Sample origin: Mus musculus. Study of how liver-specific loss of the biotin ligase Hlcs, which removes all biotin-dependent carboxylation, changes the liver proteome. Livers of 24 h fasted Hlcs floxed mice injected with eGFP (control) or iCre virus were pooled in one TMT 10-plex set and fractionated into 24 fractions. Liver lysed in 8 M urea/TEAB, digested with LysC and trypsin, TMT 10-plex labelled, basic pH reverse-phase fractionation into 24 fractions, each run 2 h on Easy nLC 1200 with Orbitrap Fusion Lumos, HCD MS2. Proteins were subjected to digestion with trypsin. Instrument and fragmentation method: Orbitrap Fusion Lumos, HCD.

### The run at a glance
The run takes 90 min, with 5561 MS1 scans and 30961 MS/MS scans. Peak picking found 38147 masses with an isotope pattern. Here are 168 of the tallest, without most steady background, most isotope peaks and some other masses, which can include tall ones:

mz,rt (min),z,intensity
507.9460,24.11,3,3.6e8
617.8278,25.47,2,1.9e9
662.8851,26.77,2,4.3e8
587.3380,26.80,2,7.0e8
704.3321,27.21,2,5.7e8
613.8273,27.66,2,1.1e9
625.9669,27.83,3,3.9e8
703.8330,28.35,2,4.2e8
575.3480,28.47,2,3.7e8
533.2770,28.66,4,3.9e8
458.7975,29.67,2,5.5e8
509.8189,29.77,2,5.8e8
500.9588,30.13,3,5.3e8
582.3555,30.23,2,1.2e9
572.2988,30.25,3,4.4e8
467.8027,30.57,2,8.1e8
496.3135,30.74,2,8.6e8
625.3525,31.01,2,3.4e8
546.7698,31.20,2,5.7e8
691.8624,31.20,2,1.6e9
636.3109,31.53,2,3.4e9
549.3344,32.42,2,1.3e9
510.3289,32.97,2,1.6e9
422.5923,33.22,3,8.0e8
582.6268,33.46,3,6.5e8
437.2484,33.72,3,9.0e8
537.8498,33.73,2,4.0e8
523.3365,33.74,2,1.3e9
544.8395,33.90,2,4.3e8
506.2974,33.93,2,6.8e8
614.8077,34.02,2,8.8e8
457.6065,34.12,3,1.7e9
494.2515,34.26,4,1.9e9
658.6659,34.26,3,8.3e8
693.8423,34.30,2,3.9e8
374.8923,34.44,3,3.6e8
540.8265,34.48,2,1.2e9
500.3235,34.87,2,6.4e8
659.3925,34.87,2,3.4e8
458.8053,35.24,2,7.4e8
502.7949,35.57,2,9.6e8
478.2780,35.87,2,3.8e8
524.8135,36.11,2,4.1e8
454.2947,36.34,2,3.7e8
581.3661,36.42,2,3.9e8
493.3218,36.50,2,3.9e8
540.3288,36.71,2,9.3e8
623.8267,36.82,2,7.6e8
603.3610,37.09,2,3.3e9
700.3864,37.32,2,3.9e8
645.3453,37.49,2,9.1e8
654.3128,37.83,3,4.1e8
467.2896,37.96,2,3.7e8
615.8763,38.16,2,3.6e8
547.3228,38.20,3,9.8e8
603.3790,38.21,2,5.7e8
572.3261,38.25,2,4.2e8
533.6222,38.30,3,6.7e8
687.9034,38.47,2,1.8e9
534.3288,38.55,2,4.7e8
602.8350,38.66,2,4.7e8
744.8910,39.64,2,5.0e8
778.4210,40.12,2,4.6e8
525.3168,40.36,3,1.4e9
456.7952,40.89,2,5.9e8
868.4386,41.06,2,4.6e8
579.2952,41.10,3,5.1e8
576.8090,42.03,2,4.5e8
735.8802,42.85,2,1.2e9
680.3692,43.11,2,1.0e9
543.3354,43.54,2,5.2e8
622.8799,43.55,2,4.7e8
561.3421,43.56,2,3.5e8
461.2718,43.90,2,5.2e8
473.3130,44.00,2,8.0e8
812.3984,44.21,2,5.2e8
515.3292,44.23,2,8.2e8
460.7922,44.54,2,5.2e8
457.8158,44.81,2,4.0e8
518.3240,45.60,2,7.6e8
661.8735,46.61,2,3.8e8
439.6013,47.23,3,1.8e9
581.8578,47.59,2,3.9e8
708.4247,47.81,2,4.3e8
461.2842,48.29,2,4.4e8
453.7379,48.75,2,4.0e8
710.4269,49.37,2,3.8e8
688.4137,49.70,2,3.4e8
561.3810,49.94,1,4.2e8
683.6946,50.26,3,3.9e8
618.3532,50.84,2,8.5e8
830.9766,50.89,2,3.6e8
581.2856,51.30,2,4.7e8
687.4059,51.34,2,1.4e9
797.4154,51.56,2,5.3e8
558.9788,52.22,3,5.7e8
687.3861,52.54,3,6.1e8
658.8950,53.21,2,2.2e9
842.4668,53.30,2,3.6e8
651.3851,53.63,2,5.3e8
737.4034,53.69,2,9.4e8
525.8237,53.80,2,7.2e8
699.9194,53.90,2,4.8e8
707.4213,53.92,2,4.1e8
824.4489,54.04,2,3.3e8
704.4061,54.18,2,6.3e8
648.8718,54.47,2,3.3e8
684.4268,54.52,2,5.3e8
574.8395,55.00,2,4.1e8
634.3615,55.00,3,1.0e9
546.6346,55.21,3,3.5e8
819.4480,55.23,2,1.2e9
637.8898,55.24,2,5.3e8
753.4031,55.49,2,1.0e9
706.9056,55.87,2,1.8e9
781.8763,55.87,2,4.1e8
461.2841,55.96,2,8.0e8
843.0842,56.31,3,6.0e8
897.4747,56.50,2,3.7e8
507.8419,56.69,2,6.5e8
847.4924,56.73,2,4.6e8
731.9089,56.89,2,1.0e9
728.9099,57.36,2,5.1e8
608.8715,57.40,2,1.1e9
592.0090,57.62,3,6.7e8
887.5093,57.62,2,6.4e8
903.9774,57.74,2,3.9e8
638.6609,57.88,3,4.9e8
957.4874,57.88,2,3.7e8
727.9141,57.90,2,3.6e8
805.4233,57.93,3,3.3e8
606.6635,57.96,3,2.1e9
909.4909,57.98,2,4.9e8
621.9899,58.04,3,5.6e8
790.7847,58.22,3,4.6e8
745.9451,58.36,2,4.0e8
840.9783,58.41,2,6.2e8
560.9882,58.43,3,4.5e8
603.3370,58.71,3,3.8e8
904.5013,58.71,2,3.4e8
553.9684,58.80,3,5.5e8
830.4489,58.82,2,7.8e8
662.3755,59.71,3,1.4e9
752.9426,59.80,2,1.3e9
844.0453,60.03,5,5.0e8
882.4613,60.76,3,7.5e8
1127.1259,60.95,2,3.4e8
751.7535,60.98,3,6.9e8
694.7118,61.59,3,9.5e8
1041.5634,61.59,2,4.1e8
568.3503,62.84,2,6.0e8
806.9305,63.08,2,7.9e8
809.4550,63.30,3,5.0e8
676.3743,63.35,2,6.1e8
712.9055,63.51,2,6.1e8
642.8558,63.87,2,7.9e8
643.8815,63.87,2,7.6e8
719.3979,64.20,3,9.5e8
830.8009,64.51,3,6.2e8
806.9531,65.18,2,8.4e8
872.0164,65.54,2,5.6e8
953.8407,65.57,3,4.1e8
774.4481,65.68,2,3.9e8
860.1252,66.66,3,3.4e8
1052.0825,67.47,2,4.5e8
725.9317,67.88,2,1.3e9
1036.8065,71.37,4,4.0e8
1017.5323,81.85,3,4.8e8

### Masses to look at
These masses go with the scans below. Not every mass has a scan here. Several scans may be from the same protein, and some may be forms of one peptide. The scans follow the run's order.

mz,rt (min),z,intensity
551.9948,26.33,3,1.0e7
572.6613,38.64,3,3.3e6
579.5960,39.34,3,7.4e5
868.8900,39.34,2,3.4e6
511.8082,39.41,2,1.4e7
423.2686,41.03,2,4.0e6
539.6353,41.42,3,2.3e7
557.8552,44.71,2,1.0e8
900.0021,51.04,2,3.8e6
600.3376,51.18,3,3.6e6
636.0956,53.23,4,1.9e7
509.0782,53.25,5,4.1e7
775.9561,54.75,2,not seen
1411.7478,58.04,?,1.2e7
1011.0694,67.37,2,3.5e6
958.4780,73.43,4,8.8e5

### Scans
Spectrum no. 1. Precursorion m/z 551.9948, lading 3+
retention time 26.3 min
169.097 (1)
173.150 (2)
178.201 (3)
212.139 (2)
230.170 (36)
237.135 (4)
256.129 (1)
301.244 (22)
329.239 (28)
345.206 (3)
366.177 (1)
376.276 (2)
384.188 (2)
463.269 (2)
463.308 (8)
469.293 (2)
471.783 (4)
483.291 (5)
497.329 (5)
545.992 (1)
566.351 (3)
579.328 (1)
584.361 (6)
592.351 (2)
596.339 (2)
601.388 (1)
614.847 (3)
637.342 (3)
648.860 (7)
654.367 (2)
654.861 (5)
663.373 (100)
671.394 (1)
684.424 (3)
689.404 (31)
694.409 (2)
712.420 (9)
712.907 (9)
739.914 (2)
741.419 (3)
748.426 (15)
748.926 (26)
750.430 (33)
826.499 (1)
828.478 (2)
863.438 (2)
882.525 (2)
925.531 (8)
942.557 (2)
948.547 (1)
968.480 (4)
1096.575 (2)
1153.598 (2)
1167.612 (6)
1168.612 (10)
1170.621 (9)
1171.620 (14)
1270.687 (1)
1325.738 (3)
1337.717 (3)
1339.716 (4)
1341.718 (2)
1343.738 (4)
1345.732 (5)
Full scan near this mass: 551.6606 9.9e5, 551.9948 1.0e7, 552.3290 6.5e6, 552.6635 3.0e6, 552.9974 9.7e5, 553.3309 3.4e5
Best match: (tmt)-VPASQPRPESK(tmt)
ID confidence: secure
Source protein: Ras GTPase-activating protein-binding protein 1 (G3bp1, P97855)
Marked peaks:
- 169.097: PA internal
- 230.170: cleaved tag
- 256.129: PAS internal
- 301.244: a1
- 329.239: b1
- 345.206: y4(2+)
- 376.276: y1
- 384.188: PASQ internal
- 463.269: y6-17(2+)
- 463.308: y2
- 471.783: y6(2+)
- 483.291: b7(2+)
- 497.329: b3
- 545.992: precursor-18(3+)
- 566.351: b4-18
- 579.328: y8(2+)
- 584.361: b4
- 592.351: y3
- 596.339: b9(2+)
- 614.847: y9(2+)
- 637.342: PASQPR internal
- 654.367: y10-18(2+)
- 654.861: y10-17(2+)
- 663.373: y10(2+)
- 671.394: y4-18
- 684.424: a5
- 689.404: y4
- 694.409: b5-18
- 712.420: b5
- 828.478: y5-17
- 925.531: y6-17
- 942.557: y6
- 948.547: b7-17
- 1325.738: y10

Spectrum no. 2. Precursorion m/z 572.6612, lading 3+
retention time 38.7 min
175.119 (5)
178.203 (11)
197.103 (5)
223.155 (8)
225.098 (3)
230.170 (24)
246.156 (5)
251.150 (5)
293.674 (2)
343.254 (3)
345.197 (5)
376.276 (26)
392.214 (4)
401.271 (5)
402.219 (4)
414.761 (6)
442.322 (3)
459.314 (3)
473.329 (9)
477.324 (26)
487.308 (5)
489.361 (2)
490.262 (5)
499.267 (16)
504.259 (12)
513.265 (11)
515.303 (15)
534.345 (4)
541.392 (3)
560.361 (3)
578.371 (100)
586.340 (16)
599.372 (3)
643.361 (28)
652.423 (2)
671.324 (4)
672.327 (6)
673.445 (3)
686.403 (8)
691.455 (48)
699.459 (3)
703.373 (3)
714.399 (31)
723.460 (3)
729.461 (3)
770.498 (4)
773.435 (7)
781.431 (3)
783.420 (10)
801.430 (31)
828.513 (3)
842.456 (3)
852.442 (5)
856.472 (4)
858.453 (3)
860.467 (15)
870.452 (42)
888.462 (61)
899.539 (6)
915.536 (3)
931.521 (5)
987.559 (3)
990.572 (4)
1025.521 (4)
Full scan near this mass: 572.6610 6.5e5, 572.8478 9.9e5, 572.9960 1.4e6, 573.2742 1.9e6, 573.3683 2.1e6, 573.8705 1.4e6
Best match: (tmt)-DGLAGASSHITTK(tmt)
ID confidence: secure
Source protein: GDNF family receptor alpha-1 (Gfra1, P97785)
Marked peaks:
- 197.103: SH-28 internal
- 223.155: HI-28 internal
- 225.098: SH internal
- 230.170: cleaved tag
- 251.150: HI internal
- 345.197: b1
- 376.276: y1
- 402.219: b2
- 414.761: y5(2+)
- 459.314: y2-18
- 477.324: y2
- 487.308: a3
- 504.259: b9-18(2+)
- 513.265: b9(2+)
- 515.303: b3
- 560.361: y3-18
- 578.371: y3
- 586.340: b4
- 643.361: b5
- 673.445: y4-18
- 686.403: a6
- 691.455: y4
- 714.399: b6
- 773.435: a7
- 783.420: b7-18
- 801.430: b7
- 828.513: y5
- 860.467: a8
- 870.452: b8-18
- 888.462: b8
- 1025.521: b9
Probable co-eluting peptide: (tmt)-LVVTGAEAR (2+, m/z 572.85): y1 175.119, y2 246.156, b2 442.322, b3 541.392, b5 699.459, y7 703.373, b6 770.498, b7 899.539

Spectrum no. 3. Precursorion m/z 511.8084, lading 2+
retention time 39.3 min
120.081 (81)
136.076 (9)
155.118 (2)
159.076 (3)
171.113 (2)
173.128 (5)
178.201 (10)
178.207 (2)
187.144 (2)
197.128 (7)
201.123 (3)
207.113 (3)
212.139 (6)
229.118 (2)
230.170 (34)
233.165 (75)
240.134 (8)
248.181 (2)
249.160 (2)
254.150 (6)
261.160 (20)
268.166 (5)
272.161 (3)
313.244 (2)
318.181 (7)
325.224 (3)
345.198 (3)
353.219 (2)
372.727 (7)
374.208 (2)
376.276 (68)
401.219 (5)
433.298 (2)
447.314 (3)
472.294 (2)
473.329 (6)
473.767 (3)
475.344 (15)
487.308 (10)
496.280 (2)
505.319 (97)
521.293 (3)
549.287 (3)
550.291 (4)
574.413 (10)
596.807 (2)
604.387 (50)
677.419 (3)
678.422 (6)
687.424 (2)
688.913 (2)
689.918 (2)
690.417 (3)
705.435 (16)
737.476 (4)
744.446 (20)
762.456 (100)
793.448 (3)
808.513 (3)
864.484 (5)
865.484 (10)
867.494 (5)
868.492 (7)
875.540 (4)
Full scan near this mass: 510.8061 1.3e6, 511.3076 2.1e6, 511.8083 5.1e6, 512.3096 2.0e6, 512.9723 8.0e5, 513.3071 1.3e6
Best match: FLGTVEK(tmt)
ID confidence: secure
Source protein: Cold shock domain-containing protein E1 (Csde1, Q91W50)
Marked peaks:
- 120.081: F immonium
- 159.076: GT internal
- 171.113: LG internal
- 173.128: TV-28 internal
- 201.123: TV internal
- 229.118: VE internal
- 230.170: cleaved tag
- 233.165: a2
- 254.150: LGT-18 internal
- 261.160: b2
- 272.161: LGT internal
- 318.181: b3
- 353.219: y4(2+)
- 372.727: y5-18(2+)
- 376.276: y1
- 401.219: b4-18
- 487.308: y2-18
- 505.319: y2
- 604.387: y3
- 687.424: y4-18
- 705.435: y4
- 744.446: y5-18
- 762.456: y5
- 875.540: y6

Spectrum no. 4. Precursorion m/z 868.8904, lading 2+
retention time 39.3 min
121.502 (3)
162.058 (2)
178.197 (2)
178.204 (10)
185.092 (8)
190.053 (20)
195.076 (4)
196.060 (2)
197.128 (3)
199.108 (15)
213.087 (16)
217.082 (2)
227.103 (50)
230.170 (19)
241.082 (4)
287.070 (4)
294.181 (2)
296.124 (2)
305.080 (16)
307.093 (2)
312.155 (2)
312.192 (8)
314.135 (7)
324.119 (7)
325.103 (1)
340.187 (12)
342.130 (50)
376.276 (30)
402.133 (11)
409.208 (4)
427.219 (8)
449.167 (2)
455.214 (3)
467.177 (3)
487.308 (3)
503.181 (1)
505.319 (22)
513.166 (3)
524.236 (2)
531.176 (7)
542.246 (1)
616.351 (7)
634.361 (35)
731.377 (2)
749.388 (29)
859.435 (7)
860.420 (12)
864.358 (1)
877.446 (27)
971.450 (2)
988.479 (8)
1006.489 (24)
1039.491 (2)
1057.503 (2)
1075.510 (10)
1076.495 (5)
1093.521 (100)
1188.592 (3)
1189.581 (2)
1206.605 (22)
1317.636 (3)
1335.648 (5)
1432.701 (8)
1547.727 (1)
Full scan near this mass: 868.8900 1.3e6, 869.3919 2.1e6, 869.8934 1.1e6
Best match: (ac)-M(ox)DPEISEQDEEK(tmt)
ID confidence: secure
Source protein: Rieske domain-containing protein (Rfesd, Q8K2P6)
Marked peaks:
- 162.058: a1
- 185.092: DP-28 internal
- 190.053: b1
- 199.108: PE-28 internal
- 213.087: DP internal
- 217.082: SE internal
- 227.103: PE internal
- 230.170: cleaved tag
- 241.082: b2-64
- 287.070: b2-18
- 305.080: b2
- 324.119: DPE-18 internal
- 340.187: PEI internal
- 342.130: DPE internal
- 376.276: y1
- 402.133: b3
- 427.219: PEIS internal
- 455.214: DPEI internal
- 467.177: b4-64
- 487.308: y2-18
- 503.181: a4
- 505.319: y2
- 513.166: b4-18
- 531.176: b4
- 616.351: y3-18
- 634.361: y3
- 731.377: y4-18
- 749.388: y4
- 859.435: y5-18
- 860.420: y5-17
- 877.446: y5
- 988.479: y6-18
- 1006.489: y6
- 1075.510: y7-18
- 1076.495: y7-17
- 1093.521: y7
- 1188.592: y8-18
- 1189.581: y8-17
- 1206.605: y8
- 1317.636: y9-18
- 1335.648: y9
- 1432.701: y10
- 1547.727: y11

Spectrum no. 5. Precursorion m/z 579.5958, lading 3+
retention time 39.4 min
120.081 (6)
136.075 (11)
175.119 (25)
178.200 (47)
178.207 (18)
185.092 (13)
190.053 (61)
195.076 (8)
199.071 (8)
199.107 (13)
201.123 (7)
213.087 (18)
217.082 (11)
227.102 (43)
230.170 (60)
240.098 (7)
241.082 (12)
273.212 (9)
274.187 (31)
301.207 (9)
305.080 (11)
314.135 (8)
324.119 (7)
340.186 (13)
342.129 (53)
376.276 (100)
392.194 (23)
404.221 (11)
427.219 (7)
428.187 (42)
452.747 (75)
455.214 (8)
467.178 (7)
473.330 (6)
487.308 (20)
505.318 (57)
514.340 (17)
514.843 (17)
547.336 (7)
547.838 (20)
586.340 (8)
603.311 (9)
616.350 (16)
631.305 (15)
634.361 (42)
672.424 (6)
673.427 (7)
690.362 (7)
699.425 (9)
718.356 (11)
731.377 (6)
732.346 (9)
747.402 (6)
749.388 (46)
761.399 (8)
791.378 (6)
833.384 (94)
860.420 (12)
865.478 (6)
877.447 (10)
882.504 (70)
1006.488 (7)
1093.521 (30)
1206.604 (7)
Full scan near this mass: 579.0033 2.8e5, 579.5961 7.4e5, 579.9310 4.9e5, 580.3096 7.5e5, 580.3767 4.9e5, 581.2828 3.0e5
Same neutral mass as scan 4, at another charge and at about the same time. Recurring here: scan 4's y1, y2, y3, y4, y5, y6, y7 and y8.
Best match: (ac)-M(ox)DPEISEQDEEK(tmt)
ID confidence: secure
Source protein: Rieske domain-containing protein (Rfesd, Q8K2P6)
Marked peaks:
- 190.053: b1
- 230.170: cleaved tag
- 241.082: b2-64
- 305.080: b2
- 324.119: DPE-18 internal
- 340.186: PEI internal
- 342.129: DPE internal
- 376.276: y1
- 427.219: PEIS internal
- 455.214: DPEI internal
- 467.178: b4-64
- 487.308: y2-18
- 505.318: y2
- 616.350: y3-18
- 634.361: y3
- 731.377: y4-18
- 749.388: y4
- 860.420: y5-17
- 877.447: y5
- 1006.488: y6
- 1093.521: y7
- 1206.604: y8

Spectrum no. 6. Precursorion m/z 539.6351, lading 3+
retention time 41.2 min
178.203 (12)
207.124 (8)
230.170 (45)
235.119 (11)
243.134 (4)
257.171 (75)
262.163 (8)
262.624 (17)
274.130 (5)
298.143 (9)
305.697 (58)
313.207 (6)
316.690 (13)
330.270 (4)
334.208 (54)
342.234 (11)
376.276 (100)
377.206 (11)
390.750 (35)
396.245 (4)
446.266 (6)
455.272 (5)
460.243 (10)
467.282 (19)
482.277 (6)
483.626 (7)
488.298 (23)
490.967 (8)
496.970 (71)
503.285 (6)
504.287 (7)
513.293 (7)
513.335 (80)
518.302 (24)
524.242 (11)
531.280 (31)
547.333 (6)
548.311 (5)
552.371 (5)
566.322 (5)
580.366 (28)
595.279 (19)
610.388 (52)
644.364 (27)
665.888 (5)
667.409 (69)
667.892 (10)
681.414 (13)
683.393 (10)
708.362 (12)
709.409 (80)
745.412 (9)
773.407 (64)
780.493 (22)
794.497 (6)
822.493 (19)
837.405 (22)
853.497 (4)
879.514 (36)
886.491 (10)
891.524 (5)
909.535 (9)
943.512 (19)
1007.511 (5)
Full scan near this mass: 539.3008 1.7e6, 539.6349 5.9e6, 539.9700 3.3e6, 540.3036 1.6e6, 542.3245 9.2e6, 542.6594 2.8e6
Best match: (tmt)-M(ox)M(ox)ALELGPHK(tmt)
ID confidence: secure
Source protein: L-xylulose reductase (Dcxr, Q91X52)
Marked peaks:
- 207.124: PH-28 internal
- 230.170: cleaved tag
- 235.119: PH internal
- 243.134: LE internal
- 257.171: y2(2+)
- 305.697: y3(2+)
- 334.208: y4(2+)
- 376.276: y1
- 377.206: b1
- 390.750: y5(2+)
- 446.266: y6-18(2+)
- 455.272: y6(2+)
- 460.243: b2-64
- 513.335: y2
- 518.302: precursor-64(3+)
- 524.242: b2
- 531.280: b3-64
- 547.333: y8(2+)
- 595.279: b3
- 610.388: y3
- 644.364: b4-64
- 667.409: y4
- 708.362: b4
- 773.407: b5-64
- 780.493: y5
- 837.405: b5
- 886.491: b6-64
- 891.524: y6-18
- 909.535: y6
- 943.512: b7-64
- 1007.511: b7

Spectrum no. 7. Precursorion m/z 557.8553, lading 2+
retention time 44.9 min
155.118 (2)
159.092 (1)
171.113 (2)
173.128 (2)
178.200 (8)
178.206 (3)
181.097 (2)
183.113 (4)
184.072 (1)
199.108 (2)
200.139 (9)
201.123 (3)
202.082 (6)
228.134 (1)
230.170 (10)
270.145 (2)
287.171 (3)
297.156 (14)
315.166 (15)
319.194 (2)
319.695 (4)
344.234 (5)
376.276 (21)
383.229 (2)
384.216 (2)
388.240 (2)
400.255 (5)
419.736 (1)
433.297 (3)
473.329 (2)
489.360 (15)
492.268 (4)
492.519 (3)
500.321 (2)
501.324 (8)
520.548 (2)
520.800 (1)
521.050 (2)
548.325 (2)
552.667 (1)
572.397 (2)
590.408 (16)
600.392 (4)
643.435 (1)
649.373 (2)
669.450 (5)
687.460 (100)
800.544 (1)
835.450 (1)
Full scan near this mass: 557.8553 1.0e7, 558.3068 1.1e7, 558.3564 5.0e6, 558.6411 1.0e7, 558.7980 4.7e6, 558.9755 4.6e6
Best match: ISNIPTIK(tmt)
ID confidence: secure
Source protein: Glutathione S-transferase A4 (Gsta4, P24472)
Marked peaks:
- 171.113: PT-28 internal
- 173.128: a2
- 181.097: PT-18 internal
- 183.113: b2-18
- 184.072: SN-18 internal
- 199.108: PT internal
- 200.139: NI-28 internal
- 201.123: b2
- 202.082: SN internal
- 228.134: NI internal
- 230.170: cleaved tag
- 287.171: a3
- 297.156: b3-18
- 315.166: b3
- 344.234: y4(2+)
- 376.276: y1
- 489.360: y2
- 572.397: y3-18
- 590.408: y3
- 669.450: y4-18
- 687.460: y4
- 800.544: y5

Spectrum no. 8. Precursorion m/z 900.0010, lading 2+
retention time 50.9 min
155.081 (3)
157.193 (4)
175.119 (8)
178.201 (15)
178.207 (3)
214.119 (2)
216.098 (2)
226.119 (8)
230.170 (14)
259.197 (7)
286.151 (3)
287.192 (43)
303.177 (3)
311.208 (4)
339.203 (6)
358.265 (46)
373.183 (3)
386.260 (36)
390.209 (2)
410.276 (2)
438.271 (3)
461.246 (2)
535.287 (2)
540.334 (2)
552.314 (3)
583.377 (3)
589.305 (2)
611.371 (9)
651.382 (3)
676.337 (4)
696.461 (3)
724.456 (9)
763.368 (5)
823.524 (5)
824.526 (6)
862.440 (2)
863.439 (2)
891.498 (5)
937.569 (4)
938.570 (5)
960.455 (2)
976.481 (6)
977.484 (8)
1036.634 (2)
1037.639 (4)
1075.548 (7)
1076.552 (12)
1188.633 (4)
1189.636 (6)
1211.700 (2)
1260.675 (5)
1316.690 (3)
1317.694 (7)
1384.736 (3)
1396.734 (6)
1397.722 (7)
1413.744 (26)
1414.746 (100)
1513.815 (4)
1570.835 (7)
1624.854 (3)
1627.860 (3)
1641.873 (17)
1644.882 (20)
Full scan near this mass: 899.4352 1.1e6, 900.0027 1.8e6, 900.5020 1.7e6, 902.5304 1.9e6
Best match: (tmt)-GVPGAIVNVSSQASQR
ID confidence: secure
Source protein: L-xylulose reductase (Dcxr, Q91X52)
Marked peaks:
- 155.081: PG internal
- 175.119: y1
- 214.119: VN internal
- 216.098: SQ internal
- 226.119: PGA internal
- 230.170: cleaved tag
- 259.197: a1
- 286.151: y2-17
- 287.192: b1
- 303.177: y2
- 339.203: PGAI internal
- 358.265: a2
- 373.183: y3-17
- 386.260: b2
- 390.209: y3
- 438.271: PGAIV internal
- 461.246: y4
- 540.334: b4
- 552.314: PGAIVN internal
- 583.377: a5
- 589.305: y5
- 611.371: b5
- 676.337: y6
- 696.461: a6
- 724.456: b6
- 763.368: y7
- 823.524: b7
- 862.440: y8
- 937.569: b8
- 976.481: y9
- 1036.634: b9
- 1075.548: y10
- 1188.633: y11
- 1316.690: y13
- 1413.744: y14

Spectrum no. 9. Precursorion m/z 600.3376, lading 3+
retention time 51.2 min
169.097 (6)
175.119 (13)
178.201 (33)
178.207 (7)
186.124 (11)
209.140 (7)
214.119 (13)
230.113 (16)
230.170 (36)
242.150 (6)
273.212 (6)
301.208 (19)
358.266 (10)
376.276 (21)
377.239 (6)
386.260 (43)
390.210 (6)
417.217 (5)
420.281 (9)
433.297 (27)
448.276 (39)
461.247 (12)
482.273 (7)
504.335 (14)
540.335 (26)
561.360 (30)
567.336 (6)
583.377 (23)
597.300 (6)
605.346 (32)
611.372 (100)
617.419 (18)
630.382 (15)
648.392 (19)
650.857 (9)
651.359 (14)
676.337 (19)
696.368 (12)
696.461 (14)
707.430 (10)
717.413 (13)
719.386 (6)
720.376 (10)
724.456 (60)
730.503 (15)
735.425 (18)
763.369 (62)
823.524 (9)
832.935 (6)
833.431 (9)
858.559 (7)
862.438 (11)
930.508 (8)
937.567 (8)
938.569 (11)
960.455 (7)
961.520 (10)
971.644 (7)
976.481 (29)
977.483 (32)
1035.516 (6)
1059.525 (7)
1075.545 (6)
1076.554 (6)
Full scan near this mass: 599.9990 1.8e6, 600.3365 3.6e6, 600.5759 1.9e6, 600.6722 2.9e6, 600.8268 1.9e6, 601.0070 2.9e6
Same neutral mass as scan 8, in a different charge state and at about the same time. Shared peaks include scan 8's y1, y3, y4, y6, y7, y8, y9 and y10.
Best match: (tmt)-GVPGAIVNVSSQASQR
ID confidence: secure
Source protein: L-xylulose reductase (Dcxr, Q91X52)
Marked peaks:
- 175.119: y1
- 230.170: cleaved tag
- 242.150: GAI internal
- 358.266: a2
- 386.260: b2
- 390.210: y3
- 461.247: y4
- 540.335: b4
- 583.377: a5
- 611.372: b5
- 676.337: y6
- 696.461: a6
- 724.456: b6
- 763.369: y7
- 823.524: b7
- 862.438: y8
- 937.567: b8
- 976.481: y9
- 977.483: y9 13C
- 1075.545: y10
- 1076.554: y10 13C

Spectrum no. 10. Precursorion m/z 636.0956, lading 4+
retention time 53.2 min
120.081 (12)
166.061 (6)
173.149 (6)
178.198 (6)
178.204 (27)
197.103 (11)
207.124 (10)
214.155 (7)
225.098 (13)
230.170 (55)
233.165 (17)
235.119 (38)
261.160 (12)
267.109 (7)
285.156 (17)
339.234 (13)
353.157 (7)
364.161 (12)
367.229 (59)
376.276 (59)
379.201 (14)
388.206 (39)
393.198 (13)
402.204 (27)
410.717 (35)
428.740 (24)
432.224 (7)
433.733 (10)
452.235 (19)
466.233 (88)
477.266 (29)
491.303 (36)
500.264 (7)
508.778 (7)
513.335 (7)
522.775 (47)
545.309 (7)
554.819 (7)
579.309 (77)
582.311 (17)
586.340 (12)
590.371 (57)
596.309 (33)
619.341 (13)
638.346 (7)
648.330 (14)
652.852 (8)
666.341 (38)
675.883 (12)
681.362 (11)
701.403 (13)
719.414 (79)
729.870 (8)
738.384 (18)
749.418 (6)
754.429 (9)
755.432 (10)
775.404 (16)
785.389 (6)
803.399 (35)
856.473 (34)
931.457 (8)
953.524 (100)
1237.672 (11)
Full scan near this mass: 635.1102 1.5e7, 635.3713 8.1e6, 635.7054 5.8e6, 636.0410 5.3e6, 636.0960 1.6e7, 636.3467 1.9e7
Best match: (tmt)-HPDSHQLFIGNLPHEVDK(tmt)
ID confidence: secure
Source protein: Ras GTPase-activating protein-binding protein 1 (G3bp1, P97855)
Marked peaks:
- 120.081: F immonium
- 197.103: SH-28 internal
- 207.124: PH-28 internal
- 225.098: SH internal
- 230.170: cleaved tag
- 233.165: LF-28 internal
- 235.119: PH internal
- 261.160: LF internal
- 267.109: HE internal
- 285.156: IGN internal
- 339.234: a1
- 353.157: SHQ internal
- 364.161: PHE internal
- 367.229: b1
- 376.276: y1
- 393.198: b5-18(2+)
- 402.204: b5(2+)
- 428.740: y5(2+)
- 432.224: FIGN internal
- 466.233: b6(2+)
- 477.266: y6(2+)
- 491.303: y2
- 522.775: b7(2+)
- 579.309: b3
- 582.311: y8-17(2+)
- 590.371: y3
- 596.309: b8(2+)
- 619.341: y9(2+)
- 638.346: a4
- 648.330: b4-18
- 652.852: b9(2+)
- 666.341: b4
- 675.883: y10(2+)
- 681.362: b10(2+)
- 701.403: y4-18
- 719.414: y4
- 729.870: b11-17(2+)
- 738.384: b11(2+)
- 749.418: y11(2+)
- 775.404: a5
- 785.389: b5-18
- 803.399: b5
- 856.473: y5
- 931.457: b6
- 953.524: y6
- 1237.672: y9

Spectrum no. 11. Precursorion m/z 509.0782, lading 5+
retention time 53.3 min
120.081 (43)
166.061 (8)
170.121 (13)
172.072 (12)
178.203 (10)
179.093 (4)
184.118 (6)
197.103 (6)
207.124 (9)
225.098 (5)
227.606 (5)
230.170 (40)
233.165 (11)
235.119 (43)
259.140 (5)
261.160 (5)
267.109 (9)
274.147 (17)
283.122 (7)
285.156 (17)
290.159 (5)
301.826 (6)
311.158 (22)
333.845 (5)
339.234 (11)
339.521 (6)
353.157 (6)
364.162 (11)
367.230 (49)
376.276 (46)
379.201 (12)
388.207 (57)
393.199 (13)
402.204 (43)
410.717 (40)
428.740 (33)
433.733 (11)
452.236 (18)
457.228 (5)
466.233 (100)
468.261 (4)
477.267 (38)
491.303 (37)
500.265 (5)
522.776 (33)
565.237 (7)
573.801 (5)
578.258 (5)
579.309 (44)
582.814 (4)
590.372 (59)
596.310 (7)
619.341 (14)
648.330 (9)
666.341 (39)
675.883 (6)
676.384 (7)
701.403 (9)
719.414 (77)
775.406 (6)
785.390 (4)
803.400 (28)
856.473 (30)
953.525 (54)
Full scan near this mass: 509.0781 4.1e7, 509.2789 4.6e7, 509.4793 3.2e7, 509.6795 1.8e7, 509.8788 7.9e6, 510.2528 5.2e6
The same neutral mass as scan 10, at another charge and at about the same time. Recurring here: scan 10's y3, y4, y5, y5(2+), y6, y6(2+), y9(2+) and y10(2+).
Best match: (tmt)-HPDSHQLFIGNLPHEVDK(tmt)
ID confidence: secure
Source protein: Ras GTPase-activating protein-binding protein 1 (G3bp1, P97855)
Marked peaks:
- 120.081: F immonium
- 172.072: GN internal
- 184.118: b1(2+)
- 197.103: SH-28 internal
- 207.124: PH-28 internal
- 225.098: SH internal
- 230.170: cleaved tag
- 233.165: LF-28 internal
- 235.119: PH internal
- 261.160: LF internal
- 267.109: HE internal
- 285.156: IGN internal
- 290.159: b3(2+)
- 311.158: b6(3+)
- 339.234: a1
- 353.157: SHQ internal
- 364.162: PHE internal
- 367.230: b1
- 376.276: y1
- 393.199: b5-18(2+)
- 402.204: b5(2+)
- 428.740: y5(2+)
- 457.228: b6-18(2+)
- 466.233: b6(2+)
- 468.261: y6-18(2+)
- 477.267: y6(2+)
- 491.303: y2
- 522.776: b7(2+)
- 565.237: PDSHQ internal
- 578.258: PHEVD internal
- 579.309: b3
- 590.372: y3
- 596.310: b8(2+)
- 619.341: y9(2+)
- 648.330: b4-18
- 666.341: b4
- 675.883: y10(2+)
- 676.384: y10(2+) 13C
- 701.403: y4-18
- 719.414: y4
- 775.406: a5
- 785.390: b5-18
- 803.400: b5
- 856.473: y5
- 953.525: y6

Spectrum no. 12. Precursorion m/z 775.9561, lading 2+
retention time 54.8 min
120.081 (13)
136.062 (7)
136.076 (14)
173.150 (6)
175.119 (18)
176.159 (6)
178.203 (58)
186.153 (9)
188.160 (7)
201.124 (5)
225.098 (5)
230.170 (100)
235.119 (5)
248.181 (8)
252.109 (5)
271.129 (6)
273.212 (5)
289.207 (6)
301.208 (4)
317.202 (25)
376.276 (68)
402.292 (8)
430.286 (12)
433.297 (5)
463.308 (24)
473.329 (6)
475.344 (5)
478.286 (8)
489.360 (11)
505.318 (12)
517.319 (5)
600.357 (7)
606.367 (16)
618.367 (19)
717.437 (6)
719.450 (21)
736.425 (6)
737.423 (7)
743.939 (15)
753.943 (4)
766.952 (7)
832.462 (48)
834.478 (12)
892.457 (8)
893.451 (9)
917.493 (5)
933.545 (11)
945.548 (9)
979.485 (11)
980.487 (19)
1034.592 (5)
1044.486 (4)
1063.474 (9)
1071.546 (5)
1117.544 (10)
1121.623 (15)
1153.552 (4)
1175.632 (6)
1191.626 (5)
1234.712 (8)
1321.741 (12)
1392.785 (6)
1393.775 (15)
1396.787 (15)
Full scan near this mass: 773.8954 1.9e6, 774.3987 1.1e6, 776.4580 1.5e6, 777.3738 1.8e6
Best match: (tmt)-SISTVDLTEK(tmt)
ID confidence: secure
Source protein: BAR/IMD domain-containing adapter protein 2-like 1 (Baiap2l1, Q9DBJ3)
Marked peaks:
- 230.170: cleaved tag
- 289.207: a1
- 317.202: b1
- 376.276: y1
- 402.292: a2
- 430.286: b2
- 505.318: y2
- 517.319: b3
- 600.357: b4-18
- 606.367: y3
- 618.367: b4
- 717.437: b5
- 719.450: y4
- 766.952: precursor-18(2+)
- 832.462: b6
- 834.478: y5
- 933.545: y6
- 945.548: b7
- 1034.592: y7
- 1121.623: y8
- 1175.632: b9
- 1234.712: y9

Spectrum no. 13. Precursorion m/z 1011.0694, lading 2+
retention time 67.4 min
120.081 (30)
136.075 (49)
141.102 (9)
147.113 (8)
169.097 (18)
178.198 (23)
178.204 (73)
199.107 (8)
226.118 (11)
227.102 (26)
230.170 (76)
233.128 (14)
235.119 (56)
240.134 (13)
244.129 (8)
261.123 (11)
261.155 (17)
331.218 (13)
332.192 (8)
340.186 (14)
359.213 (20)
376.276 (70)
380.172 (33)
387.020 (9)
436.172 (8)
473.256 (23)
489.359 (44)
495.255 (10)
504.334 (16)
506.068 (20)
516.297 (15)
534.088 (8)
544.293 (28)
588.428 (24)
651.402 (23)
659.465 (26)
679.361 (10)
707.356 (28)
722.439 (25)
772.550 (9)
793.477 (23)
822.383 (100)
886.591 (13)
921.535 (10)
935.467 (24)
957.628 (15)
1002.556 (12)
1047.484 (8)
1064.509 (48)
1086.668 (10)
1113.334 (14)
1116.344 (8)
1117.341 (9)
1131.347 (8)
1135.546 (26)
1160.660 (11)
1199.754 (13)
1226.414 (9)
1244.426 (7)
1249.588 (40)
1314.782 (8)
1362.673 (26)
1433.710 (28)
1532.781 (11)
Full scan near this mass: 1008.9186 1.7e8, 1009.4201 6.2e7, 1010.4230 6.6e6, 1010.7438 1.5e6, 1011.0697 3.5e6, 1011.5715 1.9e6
Best match: (tmt)-ENAYDLEANLAVLK(tmt)
ID confidence: secure
Source protein: Eukaryotic translation initiation factor 3 subunit K (Eif3k, Q9DBZ5)
Marked peaks:
- 136.075: Y immonium
- 230.170: cleaved tag
- 331.218: a1
- 359.213: b1
- 376.276: y1
- 473.256: b2
- 489.359: y2
- 516.297: a3
- 544.293: b3
- 588.428: y3
- 659.465: y4
- 679.361: a4
- 707.356: b4
- 772.550: y5
- 822.383: b5
- 886.591: y6
- 935.467: b6
- 957.628: y7
- 1002.556: precursor-17(2+)
- 1047.484: b7-17
- 1064.509: b7
- 1086.668: y8
- 1135.546: b8
- 1199.754: y9
- 1249.588: b9
- 1314.782: y10
- 1362.673: b10
- 1433.710: b11
- 1532.781: b12

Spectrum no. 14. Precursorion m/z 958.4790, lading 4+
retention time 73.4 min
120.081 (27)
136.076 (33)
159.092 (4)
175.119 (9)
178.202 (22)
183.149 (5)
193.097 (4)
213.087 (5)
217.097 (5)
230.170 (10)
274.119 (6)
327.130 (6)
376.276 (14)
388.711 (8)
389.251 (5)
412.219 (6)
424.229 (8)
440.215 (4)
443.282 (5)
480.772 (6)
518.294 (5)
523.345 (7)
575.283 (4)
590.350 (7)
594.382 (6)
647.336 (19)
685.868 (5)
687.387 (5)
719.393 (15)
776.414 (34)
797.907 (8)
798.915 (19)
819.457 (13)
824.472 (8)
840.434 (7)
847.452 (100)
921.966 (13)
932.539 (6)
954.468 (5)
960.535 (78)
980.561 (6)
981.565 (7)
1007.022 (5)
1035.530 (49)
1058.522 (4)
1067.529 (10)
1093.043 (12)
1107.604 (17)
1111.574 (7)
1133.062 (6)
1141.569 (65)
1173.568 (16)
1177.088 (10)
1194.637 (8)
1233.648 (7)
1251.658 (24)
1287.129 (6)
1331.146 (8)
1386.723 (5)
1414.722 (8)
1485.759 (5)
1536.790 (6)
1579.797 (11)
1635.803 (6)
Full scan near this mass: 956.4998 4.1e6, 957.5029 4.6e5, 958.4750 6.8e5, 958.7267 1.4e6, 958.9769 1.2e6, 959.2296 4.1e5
Best match: (tmt)-VNFEGALFSGYAPDGGLYM(ox)PEELPRLDEETLR
ID confidence: secure
Source protein: Threonine synthase-like 2 (Thnsl2, Q80W22)
Marked peaks:
- 120.081: F immonium
- 136.076: Y immonium
- 175.119: y1
- 213.087: PD internal
- 230.170: cleaved tag
- 327.130: PDGG internal
- 389.251: y3
- 440.215: PDGGL internal
- 443.282: b2
- 518.294: y4
- 590.350: b3
- 647.336: y5
- 685.868: y11(2+)
- 719.393: b4
- 776.414: b5
- 798.915: y13(2+)
- 819.457: a6
- 847.452: b6
- 932.539: a7
- 960.535: b7
- 1035.530: y18-64(2+)
- 1058.522: y18-18(2+)
- 1067.529: y18(2+)
- 1107.604: b8
- 1111.574: y9-17
- 1141.569: y20-64(2+)
- 1173.568: y20(2+)
- 1194.637: b9
- 1233.648: b10-18
- 1251.658: b10
- 1386.723: a11
- 1414.722: b11
- 1485.759: b12
- 1579.797: y13-17

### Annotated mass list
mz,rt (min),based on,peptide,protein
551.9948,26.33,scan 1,(tmt)-VPASQPRPESK(tmt),G3bp1
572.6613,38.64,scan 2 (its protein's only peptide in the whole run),(tmt)-DGLAGASSHITTK(tmt),Gfra1 (rests on one peptide)
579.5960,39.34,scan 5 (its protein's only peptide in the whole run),(ac)-M(ox)DPEISEQDEEK(tmt),Rfesd (rests on one peptide)
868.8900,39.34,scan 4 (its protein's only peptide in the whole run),(ac)-M(ox)DPEISEQDEEK(tmt),Rfesd (rests on one peptide)
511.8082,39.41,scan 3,FLGTVEK(tmt),Csde1
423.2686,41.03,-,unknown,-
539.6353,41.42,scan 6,(tmt)-M(ox)M(ox)ALELGPHK(tmt),Dcxr
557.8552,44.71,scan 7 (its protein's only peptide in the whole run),ISNIPTIK(tmt),Gsta4 (rests on one peptide)
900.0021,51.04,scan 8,(tmt)-GVPGAIVNVSSQASQR,Dcxr
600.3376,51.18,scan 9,(tmt)-GVPGAIVNVSSQASQR,Dcxr
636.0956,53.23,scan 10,(tmt)-HPDSHQLFIGNLPHEVDK(tmt),G3bp1
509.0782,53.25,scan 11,(tmt)-HPDSHQLFIGNLPHEVDK(tmt),G3bp1
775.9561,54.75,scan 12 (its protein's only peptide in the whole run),(tmt)-SISTVDLTEK(tmt),Baiap2l1 (rests on one peptide)
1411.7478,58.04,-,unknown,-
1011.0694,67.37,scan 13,(tmt)-ENAYDLEANLAVLK(tmt),Eif3k
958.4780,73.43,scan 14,(tmt)-VNFEGALFSGYAPDGGLYM(ox)PEELPRLDEETLR,Thnsl2

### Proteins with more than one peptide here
- Scans 1, 10 and 11: 2 peptides of Ras GTPase-activating protein-binding protein 1 (G3bp1, P97855). These scans cover residues 275-285 and 334-351 of its 465 residues.
- Scans 6, 8 and 9: 2 peptides of L-xylulose reductase (Dcxr, Q91X52). These scans cover residues 126-141 and 162-171 of its 244 residues.